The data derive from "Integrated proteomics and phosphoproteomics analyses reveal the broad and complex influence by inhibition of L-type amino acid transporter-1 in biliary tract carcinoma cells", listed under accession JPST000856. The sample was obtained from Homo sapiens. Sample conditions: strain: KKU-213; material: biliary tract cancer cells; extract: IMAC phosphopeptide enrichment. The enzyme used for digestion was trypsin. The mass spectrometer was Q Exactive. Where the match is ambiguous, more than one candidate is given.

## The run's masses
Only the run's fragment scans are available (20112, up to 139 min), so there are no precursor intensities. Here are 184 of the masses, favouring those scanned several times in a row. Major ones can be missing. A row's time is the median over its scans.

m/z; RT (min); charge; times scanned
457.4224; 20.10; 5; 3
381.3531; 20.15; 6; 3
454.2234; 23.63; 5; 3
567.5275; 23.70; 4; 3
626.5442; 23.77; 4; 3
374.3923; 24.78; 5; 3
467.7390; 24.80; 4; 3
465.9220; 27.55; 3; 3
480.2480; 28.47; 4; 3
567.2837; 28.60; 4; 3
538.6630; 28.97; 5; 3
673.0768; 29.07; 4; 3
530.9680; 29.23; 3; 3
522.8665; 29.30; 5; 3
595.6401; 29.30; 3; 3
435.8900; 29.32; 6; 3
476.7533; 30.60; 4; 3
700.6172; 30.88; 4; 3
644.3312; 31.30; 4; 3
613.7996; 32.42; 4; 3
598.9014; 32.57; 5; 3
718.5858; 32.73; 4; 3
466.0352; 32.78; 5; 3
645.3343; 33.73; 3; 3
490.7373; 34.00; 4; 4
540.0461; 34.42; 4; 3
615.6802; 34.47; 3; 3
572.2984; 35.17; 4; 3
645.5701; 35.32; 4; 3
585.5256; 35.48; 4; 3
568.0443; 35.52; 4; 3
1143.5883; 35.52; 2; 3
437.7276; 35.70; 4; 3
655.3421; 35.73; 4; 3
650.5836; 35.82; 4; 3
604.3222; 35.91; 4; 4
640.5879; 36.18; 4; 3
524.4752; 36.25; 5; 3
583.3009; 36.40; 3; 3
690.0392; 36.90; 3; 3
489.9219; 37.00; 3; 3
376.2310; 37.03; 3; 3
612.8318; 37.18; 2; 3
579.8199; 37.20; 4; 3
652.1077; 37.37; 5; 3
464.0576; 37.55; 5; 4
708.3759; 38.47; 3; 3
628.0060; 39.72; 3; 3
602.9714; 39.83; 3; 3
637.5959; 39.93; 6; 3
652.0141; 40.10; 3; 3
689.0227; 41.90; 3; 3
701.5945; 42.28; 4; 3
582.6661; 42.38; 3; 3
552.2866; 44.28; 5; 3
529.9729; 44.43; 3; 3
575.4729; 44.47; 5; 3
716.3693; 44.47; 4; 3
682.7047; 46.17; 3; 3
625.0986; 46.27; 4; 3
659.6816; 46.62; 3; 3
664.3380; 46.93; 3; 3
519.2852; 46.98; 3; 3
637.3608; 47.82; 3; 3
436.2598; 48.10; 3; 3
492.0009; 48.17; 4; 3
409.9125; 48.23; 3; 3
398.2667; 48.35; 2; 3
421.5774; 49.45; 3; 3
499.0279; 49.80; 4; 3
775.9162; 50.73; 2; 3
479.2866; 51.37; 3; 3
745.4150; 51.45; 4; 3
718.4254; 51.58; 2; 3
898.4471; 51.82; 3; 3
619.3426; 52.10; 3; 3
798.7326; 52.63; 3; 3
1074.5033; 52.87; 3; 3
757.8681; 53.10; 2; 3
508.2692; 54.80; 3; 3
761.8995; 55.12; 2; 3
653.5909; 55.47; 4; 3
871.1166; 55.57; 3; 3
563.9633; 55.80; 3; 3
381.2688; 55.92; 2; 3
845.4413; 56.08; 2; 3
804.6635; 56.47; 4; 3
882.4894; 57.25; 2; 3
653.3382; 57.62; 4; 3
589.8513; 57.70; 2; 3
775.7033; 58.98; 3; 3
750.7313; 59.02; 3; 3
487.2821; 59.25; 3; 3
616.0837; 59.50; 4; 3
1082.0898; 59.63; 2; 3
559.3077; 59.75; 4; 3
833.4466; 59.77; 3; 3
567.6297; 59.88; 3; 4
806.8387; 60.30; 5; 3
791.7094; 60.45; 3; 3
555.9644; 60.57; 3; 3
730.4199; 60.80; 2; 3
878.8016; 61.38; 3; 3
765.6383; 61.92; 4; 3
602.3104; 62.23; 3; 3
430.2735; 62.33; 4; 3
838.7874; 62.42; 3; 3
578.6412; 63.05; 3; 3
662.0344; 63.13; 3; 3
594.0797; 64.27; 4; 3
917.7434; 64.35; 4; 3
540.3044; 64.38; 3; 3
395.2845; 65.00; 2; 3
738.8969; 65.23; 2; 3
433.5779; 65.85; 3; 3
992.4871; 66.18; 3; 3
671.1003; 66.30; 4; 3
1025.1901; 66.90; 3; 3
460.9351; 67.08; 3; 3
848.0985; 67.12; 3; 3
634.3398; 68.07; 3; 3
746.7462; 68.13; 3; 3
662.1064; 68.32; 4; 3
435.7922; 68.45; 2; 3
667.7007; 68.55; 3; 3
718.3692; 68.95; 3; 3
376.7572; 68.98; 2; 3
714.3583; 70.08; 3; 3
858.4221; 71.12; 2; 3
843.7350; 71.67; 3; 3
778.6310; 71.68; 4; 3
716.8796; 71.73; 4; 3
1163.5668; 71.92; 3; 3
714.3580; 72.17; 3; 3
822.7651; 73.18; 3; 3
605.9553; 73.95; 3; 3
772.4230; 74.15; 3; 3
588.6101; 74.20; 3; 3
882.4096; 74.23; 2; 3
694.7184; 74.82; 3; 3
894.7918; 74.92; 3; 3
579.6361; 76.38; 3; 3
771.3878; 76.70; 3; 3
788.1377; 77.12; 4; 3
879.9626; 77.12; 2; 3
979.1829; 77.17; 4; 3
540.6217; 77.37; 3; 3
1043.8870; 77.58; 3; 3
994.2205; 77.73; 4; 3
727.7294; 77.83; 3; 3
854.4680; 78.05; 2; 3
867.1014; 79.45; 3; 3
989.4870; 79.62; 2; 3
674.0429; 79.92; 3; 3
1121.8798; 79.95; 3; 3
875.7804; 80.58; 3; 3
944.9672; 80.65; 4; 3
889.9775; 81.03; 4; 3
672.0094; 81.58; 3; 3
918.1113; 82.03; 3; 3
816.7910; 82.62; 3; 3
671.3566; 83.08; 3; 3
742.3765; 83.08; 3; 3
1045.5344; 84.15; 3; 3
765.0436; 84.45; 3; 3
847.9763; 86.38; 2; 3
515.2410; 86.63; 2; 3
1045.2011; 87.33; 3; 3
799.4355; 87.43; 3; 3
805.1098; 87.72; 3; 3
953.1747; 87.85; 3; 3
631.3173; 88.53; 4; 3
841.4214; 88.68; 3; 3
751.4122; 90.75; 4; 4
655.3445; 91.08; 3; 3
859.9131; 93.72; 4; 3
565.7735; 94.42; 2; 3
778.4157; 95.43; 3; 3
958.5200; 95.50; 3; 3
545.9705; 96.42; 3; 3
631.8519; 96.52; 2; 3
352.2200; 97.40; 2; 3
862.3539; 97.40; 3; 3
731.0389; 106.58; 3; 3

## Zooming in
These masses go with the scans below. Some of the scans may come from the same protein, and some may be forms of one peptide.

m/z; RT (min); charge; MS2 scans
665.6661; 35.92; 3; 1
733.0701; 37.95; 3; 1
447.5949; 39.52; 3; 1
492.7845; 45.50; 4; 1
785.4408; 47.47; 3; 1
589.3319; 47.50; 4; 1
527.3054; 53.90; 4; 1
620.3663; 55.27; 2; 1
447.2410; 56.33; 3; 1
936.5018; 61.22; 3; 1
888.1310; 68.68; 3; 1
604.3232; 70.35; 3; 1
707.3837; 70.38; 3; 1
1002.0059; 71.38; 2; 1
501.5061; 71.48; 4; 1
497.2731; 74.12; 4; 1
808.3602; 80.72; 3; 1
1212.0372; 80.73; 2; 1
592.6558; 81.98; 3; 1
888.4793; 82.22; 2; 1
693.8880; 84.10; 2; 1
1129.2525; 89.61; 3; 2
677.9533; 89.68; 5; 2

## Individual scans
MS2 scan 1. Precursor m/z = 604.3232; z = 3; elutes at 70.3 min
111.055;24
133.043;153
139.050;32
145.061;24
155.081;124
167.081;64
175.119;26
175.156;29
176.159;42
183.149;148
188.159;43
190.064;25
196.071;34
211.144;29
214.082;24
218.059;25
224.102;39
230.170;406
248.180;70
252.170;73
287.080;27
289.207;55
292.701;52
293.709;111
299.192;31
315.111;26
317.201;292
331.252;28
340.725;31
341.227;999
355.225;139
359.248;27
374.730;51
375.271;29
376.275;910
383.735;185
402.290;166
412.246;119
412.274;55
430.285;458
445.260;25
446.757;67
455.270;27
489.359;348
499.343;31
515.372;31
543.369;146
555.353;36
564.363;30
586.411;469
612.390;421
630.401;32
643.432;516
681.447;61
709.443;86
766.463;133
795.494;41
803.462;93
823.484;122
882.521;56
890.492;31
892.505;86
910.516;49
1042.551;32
Peptide candidates:
  [TMT6plex]-SILS[Phospho]PGGSC[Carbamidomethyl]GPIK[TMT6plex]	0.99
From: General transcription factor II-I (GTF2I, P78347)
Identified fragments:
* 376.28 = y(1)
* 643.43 = y(4)
* 586.41 = y(3)
* 430.29 = b(2)
* 612.39 = b(4)-H3PO4
* 230.17 = intact tag
* 489.36 = y(2)
* 317.20 = b(1)
* 402.29 = a(2)
* 133.04 = C(cam) immonium
* 183.15 = int(PI-CO)
* 543.37 = b(3)
* 766.46 = b(6)-H3PO4
* 155.08 = int(PG)
* 823.48 = b(7)-H3PO4
* 293.71 = y(3)(2+)
* 803.46 = y(5)
* 709.44 = b(5)-H3PO4
* 412.27 = b(2)-H2O
* 289.21 = a(1)
* 910.52 = b(8)-H3PO4
* 515.37 = a(3)
* 890.49 = y(6)
* 211.14 = int(PI)
* 359.25 = y(1)-NH3
* 315.11 = int(C[Carbamidomethyl]GP)
* 218.06 = int(C[Carbamidomethyl]G)
* 190.06 = int(C[Carbamidomethyl]G-CO)
* 145.06 = int(GS)

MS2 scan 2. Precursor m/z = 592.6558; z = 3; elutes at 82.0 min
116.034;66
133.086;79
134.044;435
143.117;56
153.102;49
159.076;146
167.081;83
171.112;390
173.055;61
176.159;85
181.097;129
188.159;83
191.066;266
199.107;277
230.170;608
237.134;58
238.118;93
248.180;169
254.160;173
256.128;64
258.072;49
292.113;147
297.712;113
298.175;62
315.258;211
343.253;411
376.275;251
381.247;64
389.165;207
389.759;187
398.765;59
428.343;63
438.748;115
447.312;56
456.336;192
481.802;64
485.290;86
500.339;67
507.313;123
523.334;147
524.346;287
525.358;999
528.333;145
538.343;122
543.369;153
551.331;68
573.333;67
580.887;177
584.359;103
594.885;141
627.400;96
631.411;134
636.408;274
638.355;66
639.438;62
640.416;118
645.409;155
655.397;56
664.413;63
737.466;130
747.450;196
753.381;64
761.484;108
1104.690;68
Peptide candidates:
  [TMT6plex]-LLS[Phospho]PRPSLLTPTGD	0.80
  [TMT6plex]-LLSPRPS[Phospho]LLTPTGD	0.20
Positional isomers that this scan does not fully resolve.
From: Nuclear receptor corepressor 2 (NCOR2, Q9Y618)
Identified fragments (top candidate):
* 525.36 = b(3)-H3PO4
* 230.17 = intact tag
* 134.04 = y(1)
* 343.25 = b(1)
* 191.07 = y(2)
* 315.26 = a(1)
* 389.17 = y(4)
* 456.34 = b(2)
* 389.76 = b(5)-H3PO4(2+)
* 645.41 = b(10)-H3PO4(2+)
* 292.11 = y(3)
* 594.89 = b(9)-H3PO4(2+)
* 538.34 = b(8)-H3PO4(2+)
* 438.75 = b(5)(2+)
* 238.12 = int(PTG-H2O)
* 551.33 = int(PRPSL)
* 116.03 = y(1)-H2O
* 256.13 = int(PTG)
* 481.80 = b(7)-H3PO4(2+)
* 664.41 = int(PRPSLL)
* 428.34 = a(2)
* 298.18 = int(PSL)
* 173.06 = y(2)-H2O

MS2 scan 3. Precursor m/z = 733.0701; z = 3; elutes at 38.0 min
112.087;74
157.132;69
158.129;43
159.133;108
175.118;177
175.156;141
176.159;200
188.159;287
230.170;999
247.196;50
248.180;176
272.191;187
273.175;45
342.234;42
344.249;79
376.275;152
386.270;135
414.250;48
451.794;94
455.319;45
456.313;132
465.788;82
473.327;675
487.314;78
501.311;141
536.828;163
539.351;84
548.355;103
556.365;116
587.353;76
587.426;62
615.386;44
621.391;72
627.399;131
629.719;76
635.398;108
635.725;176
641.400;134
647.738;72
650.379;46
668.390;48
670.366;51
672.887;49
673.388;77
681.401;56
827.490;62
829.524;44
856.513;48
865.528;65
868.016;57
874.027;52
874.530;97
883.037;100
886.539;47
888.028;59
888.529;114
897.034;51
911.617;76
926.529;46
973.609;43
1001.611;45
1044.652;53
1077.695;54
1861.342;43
Peptide candidates:
  [TMT6plex]-K[TMT6plex]GQGTAATGNQAT[Phospho]PK[TMT6plex]	0.99
From: FK506-binding protein 15 (FKBP15, Q5T1M5)
Identified fragments:
* 230.17 = intact tag
* 473.33 = y(2)
* 536.83 = b(7)(2+)
* 376.28 = y(1)
* 501.31 = b(6)(2+)
* 627.40 = y(4)-H3PO4
* 556.37 = y(3)-H3PO4
* 465.79 = b(5)(2+)
* 673.39 = b(10)(2+)+i
* 587.35 = b(8)(2+)
* 587.43 = b(1)
* 672.89 = b(10)(2+)
* 926.53 = y(7)-H3PO4
* 1001.61 = b(6)
* 455.32 = y(2)-H2O
* 829.52 = b(4)

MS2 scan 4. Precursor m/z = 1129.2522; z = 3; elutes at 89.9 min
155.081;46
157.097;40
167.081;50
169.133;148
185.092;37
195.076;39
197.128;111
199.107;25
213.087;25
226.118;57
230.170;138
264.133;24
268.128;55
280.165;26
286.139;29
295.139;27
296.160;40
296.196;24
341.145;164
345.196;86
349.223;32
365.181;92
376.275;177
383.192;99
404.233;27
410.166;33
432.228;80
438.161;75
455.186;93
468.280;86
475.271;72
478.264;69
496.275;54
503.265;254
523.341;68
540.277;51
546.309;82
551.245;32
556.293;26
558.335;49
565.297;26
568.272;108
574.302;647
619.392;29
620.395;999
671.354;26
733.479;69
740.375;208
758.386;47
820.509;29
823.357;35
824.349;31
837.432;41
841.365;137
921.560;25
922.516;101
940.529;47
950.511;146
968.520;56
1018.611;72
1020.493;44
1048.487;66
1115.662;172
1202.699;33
Peptide candidates:
  [TMT6plex]-DSAAPS[Phospho]PIPGADNLSADPVVSPPTSIPFK[TMT6plex]	0.80
  [TMT6plex]-DSAAPSPIPGADNLS[Phospho]ADPVVSPPTSIPFK[TMT6plex]	0.15
  [TMT6plex]-DSAAPSPIPGADNLSADPVVS[Phospho]PPTSIPFK[TMT6plex]	0.05
Positional isomers that this scan does not fully resolve.
From: FK506-binding protein 15 (FKBP15, Q5T1M5)
Identified fragments (top candidate):
* 620.40 = y(3)
* 574.30 = b(4)
* 503.27 = b(3)
* 740.38 = b(6)-H3PO4
* 376.28 = y(1)
* 1115.66 = y(8)
* 341.15 = int(PGAD)
* 169.13 = int(PV-CO)
* 950.51 = b(8)-H3PO4
* 230.17 = intact tag
* 197.13 = int(PV)
* 568.27 = int(PGADNL)
* 383.19 = int(ADPV)
* 455.19 = int(PGADN)
* 345.20 = b(1)
* 546.31 = a(4)
* 432.23 = b(2)
* 1018.61 = y(7)
* 475.27 = a(3)
* 733.48 = y(4)
* 523.34 = y(2)
* 1048.49 = b(8)
* 226.12 = int(PGA)
* 268.13 = int(PTS-H2O)
* 496.28 = int(PPTSI)
* 167.08 = int(SP-H2O)
* 558.34 = y(8)(2+)
* 155.08 = int(PG)
* 1020.49 = a(8)
* 837.43 = b(7)-H3PO4
* 157.10 = int(SP-CO)
* 296.16 = int(PPT)
* 185.09 = int(SP)
* 1202.70 = y(9)
* 286.14 = int(PTS)
* 820.51 = y(5)
* 404.23 = a(2)
* 671.35 = b(5)
* 556.29 = b(4)-H2O
* 213.09 = int(DP)
* 921.56 = y(6)
* 199.11 = int(PT)
* 296.20 = int(PVV)

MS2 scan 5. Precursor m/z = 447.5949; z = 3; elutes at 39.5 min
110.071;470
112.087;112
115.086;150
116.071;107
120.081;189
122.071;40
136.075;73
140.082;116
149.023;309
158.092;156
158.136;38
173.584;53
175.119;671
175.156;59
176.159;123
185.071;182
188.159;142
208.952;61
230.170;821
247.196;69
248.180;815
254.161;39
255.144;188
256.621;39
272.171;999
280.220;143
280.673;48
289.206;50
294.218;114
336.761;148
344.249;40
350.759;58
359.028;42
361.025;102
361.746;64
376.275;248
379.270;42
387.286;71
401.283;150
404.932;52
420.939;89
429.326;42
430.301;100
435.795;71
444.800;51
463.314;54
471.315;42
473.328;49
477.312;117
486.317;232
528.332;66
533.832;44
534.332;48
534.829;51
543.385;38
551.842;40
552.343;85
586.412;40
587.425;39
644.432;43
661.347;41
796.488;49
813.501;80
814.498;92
Peptide candidates:
  [TMT6plex]-K[TMT6plex]LTST[Phospho]PR	0.90
  [TMT6plex]-K[TMT6plex]LTS[Phospho]TPR	0.05
Positional isomers that this scan does not fully resolve.
From: Nuclear receptor corepressor 2 (NCOR2, Q9Y618)
Identified fragments (top candidate):
* 272.17 = y(2)
* 230.17 = intact tag
* 175.12 = y(1)
* 486.32 = b(5)-H3PO4(2+)
* 255.14 = y(2)-NH3
* 158.09 = y(1)-NH3
* 401.28 = b(3)(2+)
* 294.22 = b(1)(2+)
* 112.09 = R-NH3 immonium
* 435.80 = b(4)-H2O(2+)
* 350.76 = b(2)(2+)
* 444.80 = b(4)(2+)
* 587.43 = b(1)
* 254.16 = y(2)-H2O

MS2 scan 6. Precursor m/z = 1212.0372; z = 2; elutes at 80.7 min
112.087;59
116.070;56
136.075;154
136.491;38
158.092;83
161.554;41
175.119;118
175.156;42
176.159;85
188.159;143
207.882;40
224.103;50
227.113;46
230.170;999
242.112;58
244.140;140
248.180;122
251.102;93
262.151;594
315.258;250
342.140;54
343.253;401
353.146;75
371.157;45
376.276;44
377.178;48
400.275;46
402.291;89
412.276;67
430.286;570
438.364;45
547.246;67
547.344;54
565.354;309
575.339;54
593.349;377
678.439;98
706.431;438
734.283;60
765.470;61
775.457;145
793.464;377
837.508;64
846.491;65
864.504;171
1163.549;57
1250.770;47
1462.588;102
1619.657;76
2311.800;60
Peptide candidates:
  [TMT6plex]-LSYLSAPGSEYSMYS[Phospho]TDSR	0.40
  [TMT6plex]-LSYLSAPGSEYSMYST[Phospho]DSR	0.30
  [TMT6plex]-LSYLSAPGS[Phospho]EYSMYSTDSR	0.15
  [TMT6plex]-LSYLSAPGSEYS[Phospho]MYSTDSR	0.10
Positional isomers that this scan does not fully resolve.
From: Tight junction protein 1 (TJP1, Q07157)
Identified fragments (top candidate):
* 230.17 = intact tag
* 262.15 = y(2)
* 430.29 = b(2)
* 706.43 = b(4)
* 343.25 = b(1)
* 793.46 = b(5)
* 593.35 = b(3)
* 565.35 = a(3)
* 315.26 = a(1)
* 864.50 = b(6)
* 136.08 = Y immonium
* 775.46 = b(5)-H2O
* 244.14 = y(2)-H2O
* 175.12 = y(1)
* 678.44 = a(4)
* 251.10 = int(SY)
* 402.29 = a(2)
* 158.09 = y(1)-NH3
* 1619.66 = y(15)-H3PO4
* 412.28 = b(2)-H2O
* 547.25 = y(5)-H3PO4
* 846.49 = b(6)-H2O
* 765.47 = a(5)
* 112.09 = R-NH3 immonium
* 242.11 = int(PGS)
* 575.34 = b(3)-H2O
* 224.10 = int(PGS-H2O)
* 377.18 = y(3)
* 371.16 = int(PGSE)

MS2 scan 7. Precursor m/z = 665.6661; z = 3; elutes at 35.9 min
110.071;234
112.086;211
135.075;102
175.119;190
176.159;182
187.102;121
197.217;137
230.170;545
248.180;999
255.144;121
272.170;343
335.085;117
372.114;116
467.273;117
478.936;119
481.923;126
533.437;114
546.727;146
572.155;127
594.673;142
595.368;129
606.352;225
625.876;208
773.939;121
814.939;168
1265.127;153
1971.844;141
Peptide candidates: no confident match

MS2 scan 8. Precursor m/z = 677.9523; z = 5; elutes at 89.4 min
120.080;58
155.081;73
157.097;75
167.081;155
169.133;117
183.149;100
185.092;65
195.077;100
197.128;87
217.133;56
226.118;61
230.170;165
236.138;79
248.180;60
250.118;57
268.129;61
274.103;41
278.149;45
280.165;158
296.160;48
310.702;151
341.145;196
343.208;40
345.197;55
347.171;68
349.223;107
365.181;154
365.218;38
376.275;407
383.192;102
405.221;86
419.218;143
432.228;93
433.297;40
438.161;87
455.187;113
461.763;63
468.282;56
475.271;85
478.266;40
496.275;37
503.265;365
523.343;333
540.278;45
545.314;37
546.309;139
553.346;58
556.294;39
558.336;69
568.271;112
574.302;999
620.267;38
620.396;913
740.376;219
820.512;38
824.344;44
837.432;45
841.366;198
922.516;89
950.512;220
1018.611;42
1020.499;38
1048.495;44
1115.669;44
Peptide candidates:
  [TMT6plex]-DSAAPS[Phospho]PIPGADNLSADPVVSPPTSIPFK[TMT6plex]	0.90
From: FK506-binding protein 15 (FKBP15, Q5T1M5)
Identified fragments:
* 574.30 = b(4)
* 620.40 = y(3)
* 376.28 = y(1)
* 503.27 = b(3)
* 523.34 = y(2)
* 950.51 = b(8)-H3PO4
* 740.38 = b(6)-H3PO4
* 341.15 = int(PGAD)
* 230.17 = intact tag
* 167.08 = int(SP-H2O)
* 310.70 = y(3)(2+)
* 546.31 = a(4)
* 169.13 = int(PV-CO)
* 455.19 = int(PGADN)
* 568.27 = int(PGADNL)
* 383.19 = int(ADPV)
* 432.23 = b(2)
* 197.13 = int(PV)
* 475.27 = a(3)
* 157.10 = int(SP-CO)
* 155.08 = int(PG)
* 558.34 = y(8)(2+)
* 185.09 = int(SP)
* 226.12 = int(PGA)
* 120.08 = F immonium
* 345.20 = b(1)
* 296.16 = int(PPT)
* 278.15 = int(PPT-H2O)
* 837.43 = b(7)-H3PO4
* 1115.67 = y(8)
* 1048.50 = b(8)
* 1018.61 = y(7)
* 274.10 = int(SAD)
* 556.29 = b(4)-H2O
* 1020.50 = a(8)
* 365.22 = int(PIPG)
* 820.51 = y(5)
* 496.28 = int(PPTSI)

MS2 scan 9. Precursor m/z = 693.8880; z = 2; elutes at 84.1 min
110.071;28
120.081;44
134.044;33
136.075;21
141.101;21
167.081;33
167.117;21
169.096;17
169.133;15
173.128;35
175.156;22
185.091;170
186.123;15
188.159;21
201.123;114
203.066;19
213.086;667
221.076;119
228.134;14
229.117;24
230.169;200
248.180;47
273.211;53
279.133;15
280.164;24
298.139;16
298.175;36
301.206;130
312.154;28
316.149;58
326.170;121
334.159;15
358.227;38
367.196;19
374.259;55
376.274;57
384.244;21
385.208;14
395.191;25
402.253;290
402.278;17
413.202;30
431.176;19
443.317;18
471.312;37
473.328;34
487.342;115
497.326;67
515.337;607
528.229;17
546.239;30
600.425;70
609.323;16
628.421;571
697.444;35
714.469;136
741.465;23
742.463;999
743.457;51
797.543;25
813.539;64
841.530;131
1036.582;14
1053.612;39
Peptide candidates:
  [TMT6plex]-ATLLNVPDLSD	0.99
From: Tight junction protein 1 (TJP1, Q07157)
Identified fragments:
* 742.46 = b(5)
* 213.09 = int(PD)
* 515.34 = b(3)
* 628.42 = b(4)
* 402.25 = b(2)
* 230.17 = intact tag
* 185.09 = int(PD-CO)
* 714.47 = a(5)
* 841.53 = b(6)
* 301.21 = b(1)
* 326.17 = int(PDL)
* 221.08 = y(2)
* 487.34 = a(3)
* 201.12 = int(LS)
* 600.43 = a(4)
* 497.33 = b(3)-H2O
* 813.54 = a(6)
* 316.15 = y(3)-H2O
* 374.26 = a(2)
* 273.21 = a(1)
* 1053.61 = b(8)
* 173.13 = int(LS-CO)
* 134.04 = y(1)
* 546.24 = y(5)
* 413.20 = int(PDLS)
* 312.15 = int(VPD)
* 229.12 = int(DL)
* 384.24 = b(2)-H2O
* 203.07 = y(2)-H2O
* 431.18 = y(4)-H2O
* 528.23 = y(5)-H2O
* 334.16 = y(3)
* 228.13 = int(LN)
* 1036.58 = b(8)-NH3

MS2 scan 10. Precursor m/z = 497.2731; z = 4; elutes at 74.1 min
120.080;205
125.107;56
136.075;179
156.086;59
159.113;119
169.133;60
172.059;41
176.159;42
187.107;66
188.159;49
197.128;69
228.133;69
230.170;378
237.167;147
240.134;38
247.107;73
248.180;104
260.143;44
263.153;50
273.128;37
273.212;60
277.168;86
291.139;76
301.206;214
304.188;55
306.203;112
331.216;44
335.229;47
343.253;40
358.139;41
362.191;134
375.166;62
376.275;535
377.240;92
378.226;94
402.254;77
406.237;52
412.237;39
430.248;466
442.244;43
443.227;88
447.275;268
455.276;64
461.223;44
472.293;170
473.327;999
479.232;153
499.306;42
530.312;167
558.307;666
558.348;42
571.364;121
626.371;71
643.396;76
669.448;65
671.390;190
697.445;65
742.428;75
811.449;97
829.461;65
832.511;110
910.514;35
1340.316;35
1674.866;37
Peptide candidates:
  [TMT6plex]-AEQLASVQYT[Phospho]LPK[TMT6plex]	0.99
From: Tight junction protein 1 (TJP1, Q07157)
Identified fragments:
* 473.33 = y(2)
* 558.31 = b(3)
* 376.28 = y(1)
* 430.25 = b(2)
* 230.17 = intact tag
* 301.21 = b(1)
* 671.39 = b(4)
* 136.08 = Y immonium
* 530.31 = a(3)
* 237.17 = y(2)(2+)
* 159.11 = int(SV-CO)
* 832.51 = y(5)-H3PO4
* 811.45 = b(6)-H2O
* 402.25 = a(2)
* 643.40 = a(4)
* 742.43 = b(5)
* 228.13 = int(VQ)
* 187.11 = int(SV)
* 829.46 = b(6)
* 669.45 = y(4)-H3PO4
* 273.21 = a(1)
* 335.23 = y(4)-H3PO4(2+)
* 412.24 = b(2)-H2O
* 910.51 = b(7)-H2O

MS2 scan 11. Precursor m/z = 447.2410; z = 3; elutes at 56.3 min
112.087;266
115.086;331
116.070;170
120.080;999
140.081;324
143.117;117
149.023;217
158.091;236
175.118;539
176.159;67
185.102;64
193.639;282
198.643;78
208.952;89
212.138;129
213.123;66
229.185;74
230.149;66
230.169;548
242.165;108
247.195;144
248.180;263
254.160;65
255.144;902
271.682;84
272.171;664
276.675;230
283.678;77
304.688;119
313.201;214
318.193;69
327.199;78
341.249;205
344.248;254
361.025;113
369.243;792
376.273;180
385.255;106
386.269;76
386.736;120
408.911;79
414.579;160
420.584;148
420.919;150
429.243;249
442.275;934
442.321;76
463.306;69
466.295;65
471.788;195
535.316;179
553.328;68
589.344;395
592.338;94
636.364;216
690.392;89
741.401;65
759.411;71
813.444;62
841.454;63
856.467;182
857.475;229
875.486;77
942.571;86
Peptide candidates:
  [TMT6plex]-RPS[Phospho]TFGIPR	0.98
From: General transcription factor II-I (GTF2I, P78347)
Identified fragments:
* 120.08 = F immonium
* 442.28 = y(4)
* 255.14 = y(2)-NH3
* 272.17 = y(2)
* 230.17 = intact tag
* 175.12 = y(1)
* 589.34 = y(5)
* 193.64 = b(1)(2+)
* 112.09 = R-NH3 immonium
* 429.24 = b(6)-H3PO4(2+)
* 158.09 = y(1)-NH3
* 276.68 = b(3)-H3PO4(2+)
* 857.48 = b(6)-H3PO4
* 856.47 = y(8)-H3PO4
* 414.58 = precursor-H3PO4(3+)
* 242.17 = b(2)(2+)
* 385.26 = y(3)
* 690.39 = y(6)
* 327.20 = b(4)-H3PO4(2+)
* 386.27 = b(1)
* 759.41 = y(7)-H3PO4
* 466.30 = b(2)-NH3
* 254.16 = y(2)-H2O

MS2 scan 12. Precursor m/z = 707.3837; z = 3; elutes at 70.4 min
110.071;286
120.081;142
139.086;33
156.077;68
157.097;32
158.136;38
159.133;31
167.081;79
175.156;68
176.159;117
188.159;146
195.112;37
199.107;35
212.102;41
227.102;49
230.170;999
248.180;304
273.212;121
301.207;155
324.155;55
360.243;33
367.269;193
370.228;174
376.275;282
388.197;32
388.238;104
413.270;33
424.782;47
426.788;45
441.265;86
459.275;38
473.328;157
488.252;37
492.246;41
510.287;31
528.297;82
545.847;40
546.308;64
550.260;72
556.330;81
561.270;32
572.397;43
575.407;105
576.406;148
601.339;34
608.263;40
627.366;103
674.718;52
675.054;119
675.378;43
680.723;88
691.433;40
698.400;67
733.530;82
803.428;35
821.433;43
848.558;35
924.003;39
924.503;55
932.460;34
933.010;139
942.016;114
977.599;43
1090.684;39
Peptide candidates:
  [TMT6plex]-ASAS[Phospho]FQELEDK[TMT6plex]K[TMT6plex]	0.85
  [TMT6plex]-AS[Phospho]ASFQELEDK[TMT6plex]K[TMT6plex]	0.10
Positional isomers that this scan does not fully resolve.
From: DnaJ homolog subfamily C member 2 (DNAJC2, Q99543)
Identified fragments (top candidate):
* 230.17 = intact tag
* 376.28 = y(1)
* 367.27 = y(2)(2+)
* 370.23 = b(2)-H2O
* 301.21 = b(1)
* 120.08 = F immonium
* 273.21 = a(1)
* 675.05 = precursor-H3PO4(3+)+i
* 388.24 = b(2)
* 441.27 = b(3)-H2O
* 733.53 = y(2)
* 528.30 = b(4)-H3PO4
* 674.72 = precursor-H3PO4(3+)
* 424.78 = y(3)(2+)
* 977.60 = y(4)
* 545.85 = y(5)(2+)
* 608.26 = b(4)-H2O
* 1090.68 = y(5)
* 459.28 = b(3)
* 803.43 = b(6)-H3PO4
* 848.56 = y(3)
* 932.46 = b(7)-H3PO4
* 360.24 = a(2)

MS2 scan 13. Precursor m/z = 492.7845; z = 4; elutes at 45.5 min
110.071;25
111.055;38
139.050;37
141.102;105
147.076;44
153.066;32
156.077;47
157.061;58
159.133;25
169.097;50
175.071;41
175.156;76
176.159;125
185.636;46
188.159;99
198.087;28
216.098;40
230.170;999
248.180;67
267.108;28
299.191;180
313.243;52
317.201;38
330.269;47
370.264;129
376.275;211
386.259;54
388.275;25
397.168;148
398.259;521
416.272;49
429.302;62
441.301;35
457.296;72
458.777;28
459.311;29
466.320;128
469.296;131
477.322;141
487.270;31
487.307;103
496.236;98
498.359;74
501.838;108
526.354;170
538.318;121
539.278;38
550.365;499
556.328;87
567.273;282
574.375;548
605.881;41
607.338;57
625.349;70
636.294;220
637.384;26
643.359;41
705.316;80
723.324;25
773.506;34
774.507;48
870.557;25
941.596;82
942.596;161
Peptide candidates:
  [TMT6plex]-S[Phospho]VASSQPAK[TMT6plex]PTK[TMT6plex]	0.99
From: Tight junction protein 1 (TJP1, Q07157)
Identified fragments:
* 230.17 = intact tag
* 574.38 = y(3)
* 398.26 = b(2)-H3PO4
* 550.37 = y(6)(2+)
* 567.27 = b(3)
* 636.29 = b(4)-H2O
* 376.28 = y(1)
* 526.35 = int(PAK[TMT6plex])
* 397.17 = b(1)
* 477.32 = y(2)
* 469.30 = b(3)-H3PO4
* 466.32 = y(4)(2+)
* 501.84 = y(5)(2+)
* 141.10 = int(PA-CO)
* 496.24 = b(2)
* 556.33 = b(4)-H3PO4
* 429.30 = int(AK[TMT6plex])
* 157.06 = int(SS-H2O)
* 169.10 = int(PA)
* 147.08 = int(SS-CO)
* 175.07 = int(SS)
* 605.88 = y(7)-NH3(2+)
* 643.36 = b(5)-H3PO4
* 216.10 = int(SQ)
* 539.28 = a(3)
* 459.31 = y(2)-H2O
* 198.09 = int(SQ-H2O)
* 723.32 = b(5)-H2O

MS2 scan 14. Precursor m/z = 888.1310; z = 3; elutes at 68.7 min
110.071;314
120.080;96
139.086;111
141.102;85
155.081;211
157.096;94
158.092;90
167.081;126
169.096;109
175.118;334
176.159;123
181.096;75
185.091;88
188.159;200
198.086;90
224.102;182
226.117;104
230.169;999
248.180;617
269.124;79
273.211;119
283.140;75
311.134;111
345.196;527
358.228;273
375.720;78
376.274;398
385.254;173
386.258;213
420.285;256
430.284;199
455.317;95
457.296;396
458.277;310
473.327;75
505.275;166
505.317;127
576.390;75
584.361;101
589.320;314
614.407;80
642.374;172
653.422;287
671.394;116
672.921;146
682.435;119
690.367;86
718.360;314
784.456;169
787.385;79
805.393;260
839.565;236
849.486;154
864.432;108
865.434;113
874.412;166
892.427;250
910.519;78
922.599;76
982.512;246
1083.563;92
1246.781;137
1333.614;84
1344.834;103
Peptide candidates:
  [TMT6plex]-DIMESSPGSSPPNLT[Phospho]PK[TMT6plex]PLR at M+1	0.95
From: Tyrosine-protein kinase ABL1 (ABL1, P00519)
Identified fragments:
* 230.17 = intact tag
* 345.20 = b(1)
* 175.12 = y(1)
* 589.32 = b(3)
* 718.36 = b(4)
* 458.28 = b(2)
* 805.39 = b(5)
* 420.29 = y(5)(2+)
* 892.43 = b(6)
* 839.57 = y(5)
* 430.28 = a(2)
* 385.25 = y(3)
* 874.41 = b(6)-H2O
* 1246.78 = y(9)-H3PO4
* 865.43 = a(6)+i
* 864.43 = a(6)
* 158.09 = y(1)-NH3
* 690.37 = a(4)
* 787.39 = b(5)-H2O
* 922.60 = y(6)-H3PO4

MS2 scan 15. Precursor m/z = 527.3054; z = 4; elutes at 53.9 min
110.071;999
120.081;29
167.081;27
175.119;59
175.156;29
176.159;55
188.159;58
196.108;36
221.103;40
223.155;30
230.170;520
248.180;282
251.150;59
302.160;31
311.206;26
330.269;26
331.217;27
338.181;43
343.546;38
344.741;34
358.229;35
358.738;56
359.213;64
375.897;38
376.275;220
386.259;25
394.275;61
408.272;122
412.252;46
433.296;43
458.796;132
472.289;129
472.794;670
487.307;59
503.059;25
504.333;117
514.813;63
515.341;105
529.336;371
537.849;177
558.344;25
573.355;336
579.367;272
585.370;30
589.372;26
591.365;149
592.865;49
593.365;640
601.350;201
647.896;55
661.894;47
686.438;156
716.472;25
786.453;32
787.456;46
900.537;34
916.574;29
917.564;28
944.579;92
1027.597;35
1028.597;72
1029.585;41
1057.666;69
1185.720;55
Peptide candidates:
  [TMT6plex]-EK[TMT6plex]VELQHIS[Phospho]QK[TMT6plex]	0.99
From: Protein DBF4 homolog A (DBF4, Q9UBU7)
Identified fragments:
* 110.07 = H immonium
* 472.79 = b(4)(2+)
* 593.37 = b(6)(2+)
* 230.17 = intact tag
* 529.34 = b(5)(2+)
* 573.36 = y(3)-H3PO4
* 376.28 = y(1)
* 686.44 = y(4)-H3PO4
* 408.27 = b(3)(2+)
* 504.33 = y(2)
* 944.58 = b(4)
* 1057.67 = b(5)
* 359.21 = b(1)
* 251.15 = int(HI)
* 487.31 = y(2)-NH3
* 358.74 = b(2)(2+)
* 1185.72 = b(6)
* 661.89 = b(7)(2+)
* 412.25 = y(5)-H3PO4(2+)
* 223.16 = int(HI-CO)
* 331.22 = a(1)
* 716.47 = b(2)

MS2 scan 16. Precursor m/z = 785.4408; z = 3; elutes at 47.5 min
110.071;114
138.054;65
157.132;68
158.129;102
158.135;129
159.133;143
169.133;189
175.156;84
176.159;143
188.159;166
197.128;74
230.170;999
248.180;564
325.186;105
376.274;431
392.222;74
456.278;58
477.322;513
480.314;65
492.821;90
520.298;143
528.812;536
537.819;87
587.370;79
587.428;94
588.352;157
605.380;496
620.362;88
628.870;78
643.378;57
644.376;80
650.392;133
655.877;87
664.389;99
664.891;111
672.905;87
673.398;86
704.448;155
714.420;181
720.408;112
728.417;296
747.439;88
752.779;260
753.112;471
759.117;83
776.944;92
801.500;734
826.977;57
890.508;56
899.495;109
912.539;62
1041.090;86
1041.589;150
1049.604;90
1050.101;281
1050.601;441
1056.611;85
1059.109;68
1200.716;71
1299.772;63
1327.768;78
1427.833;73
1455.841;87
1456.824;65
Peptide candidates:
  [TMT6plex]-K[TMT6plex]S[Phospho]REDLSAQPVQTK[TMT6plex]	0.90
  [TMT6plex]-K[TMT6plex]SREDLS[Phospho]AQPVQTK[TMT6plex]	0.10
Positional isomers that this scan does not fully resolve.
From: Tight junction protein 1 (TJP1, Q07157)
Identified fragments (top candidate):
* 230.17 = intact tag
* 801.50 = y(5)
* 528.81 = b(5)-H3PO4(2+)
* 477.32 = y(2)
* 605.38 = y(3)
* 753.11 = precursor-H3PO4(3+)+i
* 376.27 = y(1)
* 728.42 = b(9)-H3PO4(2+)
* 752.78 = precursor-H3PO4(3+)
* 169.13 = int(PV-CO)
* 588.35 = y(3)-NH3
* 704.45 = y(4)
* 664.89 = b(8)-H3PO4(2+)+i
* 325.19 = int(QPV)
* 664.39 = b(8)-H3PO4(2+)
* 587.43 = b(1)
* 776.94 = b(10)-H3PO4(2+)
* 1056.61 = b(5)-H3PO4
* 587.37 = y(3)-H2O
* 1327.77 = b(8)-H3PO4
* 628.87 = b(7)-H3PO4(2+)
* 197.13 = int(PV)
* 1200.72 = y(9)
* 912.54 = y(6)-NH3
* 456.28 = y(6)-H2O(2+)
* 890.51 = b(12)-H3PO4(2+)

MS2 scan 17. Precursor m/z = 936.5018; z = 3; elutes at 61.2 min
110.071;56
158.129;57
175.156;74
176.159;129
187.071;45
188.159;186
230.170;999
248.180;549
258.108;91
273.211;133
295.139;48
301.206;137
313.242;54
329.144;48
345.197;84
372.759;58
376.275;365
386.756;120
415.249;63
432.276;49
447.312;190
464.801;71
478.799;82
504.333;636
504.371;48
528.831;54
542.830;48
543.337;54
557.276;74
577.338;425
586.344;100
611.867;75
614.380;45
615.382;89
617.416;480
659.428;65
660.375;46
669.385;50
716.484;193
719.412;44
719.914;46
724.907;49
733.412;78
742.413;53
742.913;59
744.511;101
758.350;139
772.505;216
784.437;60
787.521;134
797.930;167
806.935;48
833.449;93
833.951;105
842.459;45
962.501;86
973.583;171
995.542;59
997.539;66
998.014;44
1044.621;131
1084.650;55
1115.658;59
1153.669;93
Peptide candidates:
  [TMT6plex]-AGGK[TMT6plex]PSQS[Phospho]PSQEAAGEAVLGAK[TMT6plex]	0.90
  [TMT6plex]-AGGK[TMT6plex]PSQSPS[Phospho]QEAAGEAVLGAK[TMT6plex]	0.05
Positional isomers that this scan does not fully resolve.
From: Tyrosine-protein kinase ABL1 (ABL1, P00519)
Identified fragments (top candidate):
* 230.17 = intact tag
* 504.33 = y(3)
* 617.42 = y(4)
* 577.34 = b(8)-H3PO4(2+)
* 376.28 = y(1)
* 772.51 = b(4)
* 716.48 = y(5)
* 447.31 = y(2)
* 973.58 = y(8)
* 797.93 = b(12)-H3PO4(2+)
* 301.21 = b(1)
* 787.52 = y(6)
* 273.21 = a(1)
* 1044.62 = y(9)
* 386.76 = b(4)(2+)
* 833.95 = b(13)-H3PO4(2+)+i
* 744.51 = a(4)
* 833.45 = b(13)-H3PO4(2+)
* 1153.67 = b(8)-H3PO4
* 258.11 = int(QE)
* 478.80 = b(6)(2+)
* 733.41 = b(11)-H3PO4(2+)
* 415.25 = b(3)
* 1115.66 = y(10)
* 1084.65 = b(7)
* 669.39 = b(10)-H3PO4(2+)
* 542.83 = b(7)(2+)
* 329.14 = int(QEA)
* 187.07 = int(GE)

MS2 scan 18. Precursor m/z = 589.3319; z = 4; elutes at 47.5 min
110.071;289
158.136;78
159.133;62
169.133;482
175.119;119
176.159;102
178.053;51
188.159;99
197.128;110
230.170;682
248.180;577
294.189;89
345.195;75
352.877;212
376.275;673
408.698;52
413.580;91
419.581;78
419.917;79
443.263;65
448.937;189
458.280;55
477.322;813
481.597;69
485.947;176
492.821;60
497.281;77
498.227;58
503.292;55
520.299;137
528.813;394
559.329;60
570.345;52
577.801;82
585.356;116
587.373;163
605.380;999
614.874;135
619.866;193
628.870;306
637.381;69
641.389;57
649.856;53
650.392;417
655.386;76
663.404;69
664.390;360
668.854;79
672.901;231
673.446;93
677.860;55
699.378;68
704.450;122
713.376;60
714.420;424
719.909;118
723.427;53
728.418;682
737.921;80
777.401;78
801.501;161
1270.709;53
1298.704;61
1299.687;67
Same neutral mass as scan 16, in a different charge state and at about the same time. Recurring here: scan 16's y(1), y(2), y(3), y(4) and y(5).
Peptide candidates:
  [TMT6plex]-K[TMT6plex]S[Phospho]REDLSAQPVQTK[TMT6plex]	0.99
From: Tight junction protein 1 (TJP1, Q07157)
Identified fragments:
* 605.38 = y(3)
* 477.32 = y(2)
* 230.17 = intact tag
* 728.42 = b(9)-H3PO4(2+)
* 376.28 = y(1)
* 169.13 = int(PV-CO)
* 528.81 = b(5)-H3PO4(2+)
* 664.39 = b(8)-H3PO4(2+)
* 628.87 = b(7)-H3PO4(2+)
* 587.37 = y(3)-H2O
* 801.50 = y(5)
* 704.45 = y(4)
* 585.36 = b(6)-H3PO4(2+)
* 197.13 = int(PV)
* 294.19 = y(3)-H2O(2+)
* 577.80 = b(5)(2+)
* 668.85 = b(7)-H2O(2+)
* 777.40 = b(9)(2+)
* 1298.70 = y(10)-NH3
* 713.38 = b(8)(2+)
* 677.86 = b(7)(2+)
* 649.86 = y(10)-NH3(2+)

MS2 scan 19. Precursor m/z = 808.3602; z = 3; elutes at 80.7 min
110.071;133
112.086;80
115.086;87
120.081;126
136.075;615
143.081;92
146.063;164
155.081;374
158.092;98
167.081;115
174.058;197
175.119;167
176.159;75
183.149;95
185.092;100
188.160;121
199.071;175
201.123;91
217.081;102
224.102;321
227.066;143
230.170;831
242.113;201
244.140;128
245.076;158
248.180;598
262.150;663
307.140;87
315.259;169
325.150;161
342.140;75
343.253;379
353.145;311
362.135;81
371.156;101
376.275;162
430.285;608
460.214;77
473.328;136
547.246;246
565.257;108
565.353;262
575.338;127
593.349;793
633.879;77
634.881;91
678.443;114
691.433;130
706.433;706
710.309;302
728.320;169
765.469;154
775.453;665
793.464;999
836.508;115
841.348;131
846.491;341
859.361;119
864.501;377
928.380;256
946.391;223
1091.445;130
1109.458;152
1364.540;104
Peptide candidates:
  [TMT6plex]-LSYLSAPGS[Phospho]EYSMYSTDSR	0.75
  [TMT6plex]-LSYLSAPGSEYS[Phospho]MYSTDSR	0.10
  [TMT6plex]-LSYLSAPGSEYSMYST[Phospho]DSR	0.05
Positional isomers that this scan does not fully resolve.
From: Tight junction protein 1 (TJP1, Q07157)
Identified fragments (top candidate):
* 793.46 = b(5)
* 230.17 = intact tag
* 593.35 = b(3)
* 706.43 = b(4)
* 775.45 = b(5)-H2O
* 262.15 = y(2)
* 136.08 = Y immonium
* 430.29 = b(2)
* 343.25 = b(1)
* 864.50 = b(6)
* 155.08 = int(PG)
* 846.49 = b(6)-H2O
* 710.31 = y(6)-H2O
* 565.35 = a(3)
* 928.38 = y(8)-H2O
* 547.25 = y(5)-H2O
* 946.39 = y(8)
* 199.07 = int(TD-H2O)
* 315.26 = a(1)
* 728.32 = y(6)
* 175.12 = y(1)
* 765.47 = a(5)
* 1109.46 = y(9)
* 841.35 = y(7)-H2O
* 1091.45 = y(9)-H2O
* 244.14 = y(2)-H2O
* 575.34 = b(3)-H2O
* 859.36 = y(7)
* 836.51 = a(6)
* 565.26 = y(5)
* 1364.54 = y(12)-H3PO4
* 217.08 = int(TD)
* 158.09 = y(1)-NH3
* 201.12 = int(LS)
* 112.09 = R-NH3 immonium
* 460.21 = y(4)-H2O

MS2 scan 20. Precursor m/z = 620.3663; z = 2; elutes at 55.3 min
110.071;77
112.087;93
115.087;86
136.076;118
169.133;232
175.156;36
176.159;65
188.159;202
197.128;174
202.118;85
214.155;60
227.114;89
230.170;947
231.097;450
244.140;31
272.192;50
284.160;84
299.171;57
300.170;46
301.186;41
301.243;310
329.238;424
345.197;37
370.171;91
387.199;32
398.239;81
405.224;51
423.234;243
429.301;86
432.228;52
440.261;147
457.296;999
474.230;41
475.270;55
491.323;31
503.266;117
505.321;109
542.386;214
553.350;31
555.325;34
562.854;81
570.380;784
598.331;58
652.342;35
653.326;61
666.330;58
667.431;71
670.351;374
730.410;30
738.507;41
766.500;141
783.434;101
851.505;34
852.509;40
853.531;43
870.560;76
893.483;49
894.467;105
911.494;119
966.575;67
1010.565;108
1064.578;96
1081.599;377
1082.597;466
Peptide candidates:
  [TMT6plex]-VQIPVSRPD	0.99
From: Tight junction protein 1 (TJP1, Q07157)
Identified fragments:
* 457.30 = b(2)
* 230.17 = intact tag
* 570.38 = b(3)
* 231.10 = y(2)
* 329.24 = b(1)
* 670.35 = y(6)
* 301.24 = a(1)
* 169.13 = int(PV-CO)
* 542.39 = a(3)
* 197.13 = int(PV)
* 440.26 = int(PVSR)
* 766.50 = b(5)
* 911.49 = y(8)
* 505.32 = b(7)(2+)
* 894.47 = y(8)-NH3
* 783.43 = y(7)
* 112.09 = R-NH3 immonium
* 370.17 = y(3)-NH3
* 429.30 = a(2)
* 284.16 = int(PVS)
* 667.43 = b(4)
* 653.33 = y(6)-NH3
* 893.48 = y(8)-H2O
* 853.53 = b(6)
* 738.51 = a(5)
* 474.23 = y(4)
* 652.34 = y(6)-H2O
* 387.20 = y(3)
* 244.14 = int(SR)
* 553.35 = b(3)-NH3

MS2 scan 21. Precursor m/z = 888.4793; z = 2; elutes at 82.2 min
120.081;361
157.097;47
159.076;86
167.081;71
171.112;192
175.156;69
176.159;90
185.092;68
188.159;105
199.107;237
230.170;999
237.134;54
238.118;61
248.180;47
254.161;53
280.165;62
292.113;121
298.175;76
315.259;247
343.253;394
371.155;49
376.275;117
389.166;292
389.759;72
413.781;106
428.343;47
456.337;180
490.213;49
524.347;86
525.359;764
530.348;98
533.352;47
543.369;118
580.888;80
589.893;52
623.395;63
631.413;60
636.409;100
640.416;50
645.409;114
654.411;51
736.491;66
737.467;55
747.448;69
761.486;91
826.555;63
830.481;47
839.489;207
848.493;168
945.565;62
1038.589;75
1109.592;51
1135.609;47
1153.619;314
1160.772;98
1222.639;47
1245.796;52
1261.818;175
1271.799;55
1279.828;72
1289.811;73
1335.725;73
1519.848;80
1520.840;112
Peptide candidates:
  [TMT6plex]-LLS[Phospho]PRPSLLTPTGD	0.75
  [TMT6plex]-LLSPRPSLLT[Phospho]PTGD	0.10
Positional isomers that this scan does not fully resolve.
From: Nuclear receptor corepressor 2 (NCOR2, Q9Y618)
Identified fragments (top candidate):
* 230.17 = intact tag
* 525.36 = b(3)-H3PO4
* 343.25 = b(1)
* 1153.62 = y(11)
* 389.17 = y(4)
* 315.26 = a(1)
* 839.49 = precursor-H3PO4(2+)
* 456.34 = b(2)
* 292.11 = y(3)
* 645.41 = b(10)-H3PO4(2+)
* 298.18 = int(PSL)
* 1335.73 = y(13)-H3PO4
* 1289.81 = b(10)-H3PO4
* 280.17 = int(PSL-H2O)
* 490.21 = y(5)
* 371.16 = y(4)-H2O
* 1135.61 = y(11)-H2O
* 1222.64 = y(12)-H3PO4
* 428.34 = a(2)

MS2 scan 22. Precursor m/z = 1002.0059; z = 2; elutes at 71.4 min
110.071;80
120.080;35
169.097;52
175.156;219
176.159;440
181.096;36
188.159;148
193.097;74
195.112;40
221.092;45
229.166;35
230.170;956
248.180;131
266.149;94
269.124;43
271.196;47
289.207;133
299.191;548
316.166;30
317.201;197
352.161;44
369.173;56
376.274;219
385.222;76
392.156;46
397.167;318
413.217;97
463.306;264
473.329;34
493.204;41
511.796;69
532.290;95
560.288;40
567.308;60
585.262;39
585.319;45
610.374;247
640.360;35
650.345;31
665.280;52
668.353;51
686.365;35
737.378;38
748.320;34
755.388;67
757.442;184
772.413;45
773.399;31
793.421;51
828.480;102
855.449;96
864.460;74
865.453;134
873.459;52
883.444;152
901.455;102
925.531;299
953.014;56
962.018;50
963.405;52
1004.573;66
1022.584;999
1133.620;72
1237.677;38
Peptide candidates:
  [TMT6plex]-S[Phospho]PGNTSQPPAFFSK[TMT6plex]	0.85
  [TMT6plex]-SPGNT[Phospho]SQPPAFFSK[TMT6plex]	0.10
Positional isomers that this scan does not fully resolve.
From: Nuclear receptor corepressor 2 (NCOR2, Q9Y618)
Identified fragments (top candidate):
* 1022.58 = y(7)
* 230.17 = intact tag
* 397.17 = b(1)
* 925.53 = y(6)
* 463.31 = y(2)
* 610.37 = y(3)
* 376.27 = y(1)
* 757.44 = y(4)
* 883.44 = b(7)-H3PO4
* 828.48 = y(5)
* 413.22 = int(PPAF)
* 266.15 = int(PPA)
* 1133.62 = y(8)-NH3
* 511.80 = y(7)(2+)
* 1004.57 = y(7)-H2O
* 567.31 = b(4)-H3PO4
* 369.17 = a(1)
* 953.01 = precursor-H3PO4(2+)
* 963.41 = b(7)-H2O
* 665.28 = b(4)
* 169.10 = int(PA)
* 668.35 = b(5)-H3PO4
* 269.12 = int(PGN)
* 560.29 = int(PPAFF)
* 195.11 = int(PP)
* 585.26 = int(PGNTSQ)
* 1237.68 = y(9)
* 120.08 = F immonium
* 748.32 = b(5)-H2O
* 316.17 = int(PAF)

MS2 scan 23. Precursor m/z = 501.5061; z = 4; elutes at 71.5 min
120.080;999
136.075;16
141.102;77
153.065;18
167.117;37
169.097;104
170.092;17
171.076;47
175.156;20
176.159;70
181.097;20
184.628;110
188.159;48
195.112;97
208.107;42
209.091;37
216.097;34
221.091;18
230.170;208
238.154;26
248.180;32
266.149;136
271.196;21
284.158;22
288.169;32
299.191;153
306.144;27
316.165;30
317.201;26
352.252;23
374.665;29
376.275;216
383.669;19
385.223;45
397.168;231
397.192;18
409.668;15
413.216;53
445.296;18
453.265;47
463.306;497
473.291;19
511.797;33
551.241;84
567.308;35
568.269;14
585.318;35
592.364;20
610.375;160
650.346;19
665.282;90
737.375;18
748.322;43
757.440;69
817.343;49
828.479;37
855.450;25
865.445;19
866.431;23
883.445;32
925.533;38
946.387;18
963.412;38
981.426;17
Same neutral mass as scan 22, at another charge and at about the same time. The peaks in common include scan 22's b(4), y(1), y(2), y(3), y(4), y(5), y(6) and y(7)(2+).
Peptide candidates:
  [TMT6plex]-S[Phospho]PGNTSQPPAFFSK[TMT6plex]	0.99
From: Nuclear receptor corepressor 2 (NCOR2, Q9Y618)
Identified fragments:
* 120.08 = F immonium
* 463.31 = y(2)
* 397.17 = b(1)
* 376.28 = y(1)
* 230.17 = intact tag
* 610.38 = y(3)
* 266.15 = int(PPA)
* 169.10 = int(PA)
* 195.11 = int(PP)
* 665.28 = b(4)
* 551.24 = b(3)
* 141.10 = int(PA-CO)
* 757.44 = y(4)
* 413.22 = int(PPAF)
* 453.27 = b(3)-H3PO4
* 748.32 = b(5)-H2O
* 925.53 = y(6)
* 963.41 = b(7)-H2O
* 167.12 = int(PP-CO)
* 828.48 = y(5)
* 567.31 = b(4)-H3PO4
* 216.10 = int(NT)
* 511.80 = y(7)(2+)
* 883.45 = b(7)-H3PO4
* 316.17 = int(PAF)
* 592.36 = y(3)-H2O
* 445.30 = y(2)-H2O
* 981.43 = b(7)

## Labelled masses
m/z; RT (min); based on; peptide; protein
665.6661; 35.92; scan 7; not assigned; -
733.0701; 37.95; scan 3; [TMT6plex]-K[TMT6plex]GQGTAATGNQAT[Phospho]PK[TMT6plex]; FKBP15
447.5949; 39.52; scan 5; [TMT6plex]-K[TMT6plex]LTST[Phospho]PR (site uncertain); NCOR2
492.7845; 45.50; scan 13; [TMT6plex]-S[Phospho]VASSQPAK[TMT6plex]PTK[TMT6plex]; TJP1
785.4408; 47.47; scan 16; [TMT6plex]-K[TMT6plex]S[Phospho]REDLSAQPVQTK[TMT6plex] (site uncertain); TJP1
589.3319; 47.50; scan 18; [TMT6plex]-K[TMT6plex]S[Phospho]REDLSAQPVQTK[TMT6plex]; TJP1
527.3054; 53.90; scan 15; [TMT6plex]-EK[TMT6plex]VELQHIS[Phospho]QK[TMT6plex]; DBF4
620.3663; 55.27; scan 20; [TMT6plex]-VQIPVSRPD; TJP1
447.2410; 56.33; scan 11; [TMT6plex]-RPS[Phospho]TFGIPR; GTF2I
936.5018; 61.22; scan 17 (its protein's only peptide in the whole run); [TMT6plex]-AGGK[TMT6plex]PSQS[Phospho]PSQEAAGEAVLGAK[TMT6plex] (site uncertain); ABL1 (rests on one peptide)
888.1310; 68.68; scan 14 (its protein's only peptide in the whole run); [TMT6plex]-DIMESSPGSSPPNLT[Phospho]PK[TMT6plex]PLR at M+1; ABL1 (rests on one peptide)
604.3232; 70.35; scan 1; [TMT6plex]-SILS[Phospho]PGGSC[Carbamidomethyl]GPIK[TMT6plex]; GTF2I
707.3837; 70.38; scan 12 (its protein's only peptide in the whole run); [TMT6plex]-ASAS[Phospho]FQELEDK[TMT6plex]K[TMT6plex] (site uncertain); DNAJC2 (rests on one peptide)
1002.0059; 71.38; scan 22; [TMT6plex]-S[Phospho]PGNTSQPPAFFSK[TMT6plex] (site uncertain); NCOR2
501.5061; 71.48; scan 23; [TMT6plex]-S[Phospho]PGNTSQPPAFFSK[TMT6plex]; NCOR2
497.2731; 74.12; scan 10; [TMT6plex]-AEQLASVQYT[Phospho]LPK[TMT6plex]; TJP1
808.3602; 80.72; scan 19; [TMT6plex]-LSYLSAPGS[Phospho]EYSMYSTDSR (site uncertain); TJP1
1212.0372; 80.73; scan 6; [TMT6plex]-LSYLSAPGSEYSMYS[Phospho]TDSR (site uncertain); TJP1
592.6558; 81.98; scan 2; [TMT6plex]-LLS[Phospho]PRPSLLTPTGD (site uncertain); NCOR2
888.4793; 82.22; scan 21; [TMT6plex]-LLS[Phospho]PRPSLLTPTGD (site uncertain); NCOR2
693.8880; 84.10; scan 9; [TMT6plex]-ATLLNVPDLSD; TJP1
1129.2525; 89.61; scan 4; [TMT6plex]-DSAAPS[Phospho]PIPGADNLSADPVVSPPTSIPFK[TMT6plex] (site uncertain); FKBP15
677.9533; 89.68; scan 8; [TMT6plex]-DSAAPS[Phospho]PIPGADNLSADPVVSPPTSIPFK[TMT6plex]; FKBP15

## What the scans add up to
- Scans 1 and 11: 2 peptides of General transcription factor II-I (GTF2I, P78347). These scans cover residues 207-219 and 782-790 of its 998 residues.
- Scans 2, 5, 21, 22 and 23: 3 peptides of Nuclear receptor corepressor 2 (NCOR2, Q9Y618). These scans cover residues 937-950, 1584-1590 and 2258-2271 of its 2514 residues.
- Scans 3, 4 and 8: 2 peptides of FK506-binding protein 15 (FKBP15, Q5T1M5). These scans cover residues 49-63 and 306-334 of its 1219 residues.
- Scans 6, 9, 10, 13, 16, 18, 19 and 20: 6 peptides of Tight junction protein 1 (TJP1, Q07157). These scans cover residues 112-120, 175-186, 266-276, 580-592, 616-629 and 820-838 of its 1748 residues.
- Scans 14 and 17: 2 peptides of Tyrosine-protein kinase ABL1 (ABL1, P00519). These scans cover residues 800-819 and 910-931 of its 1130 residues.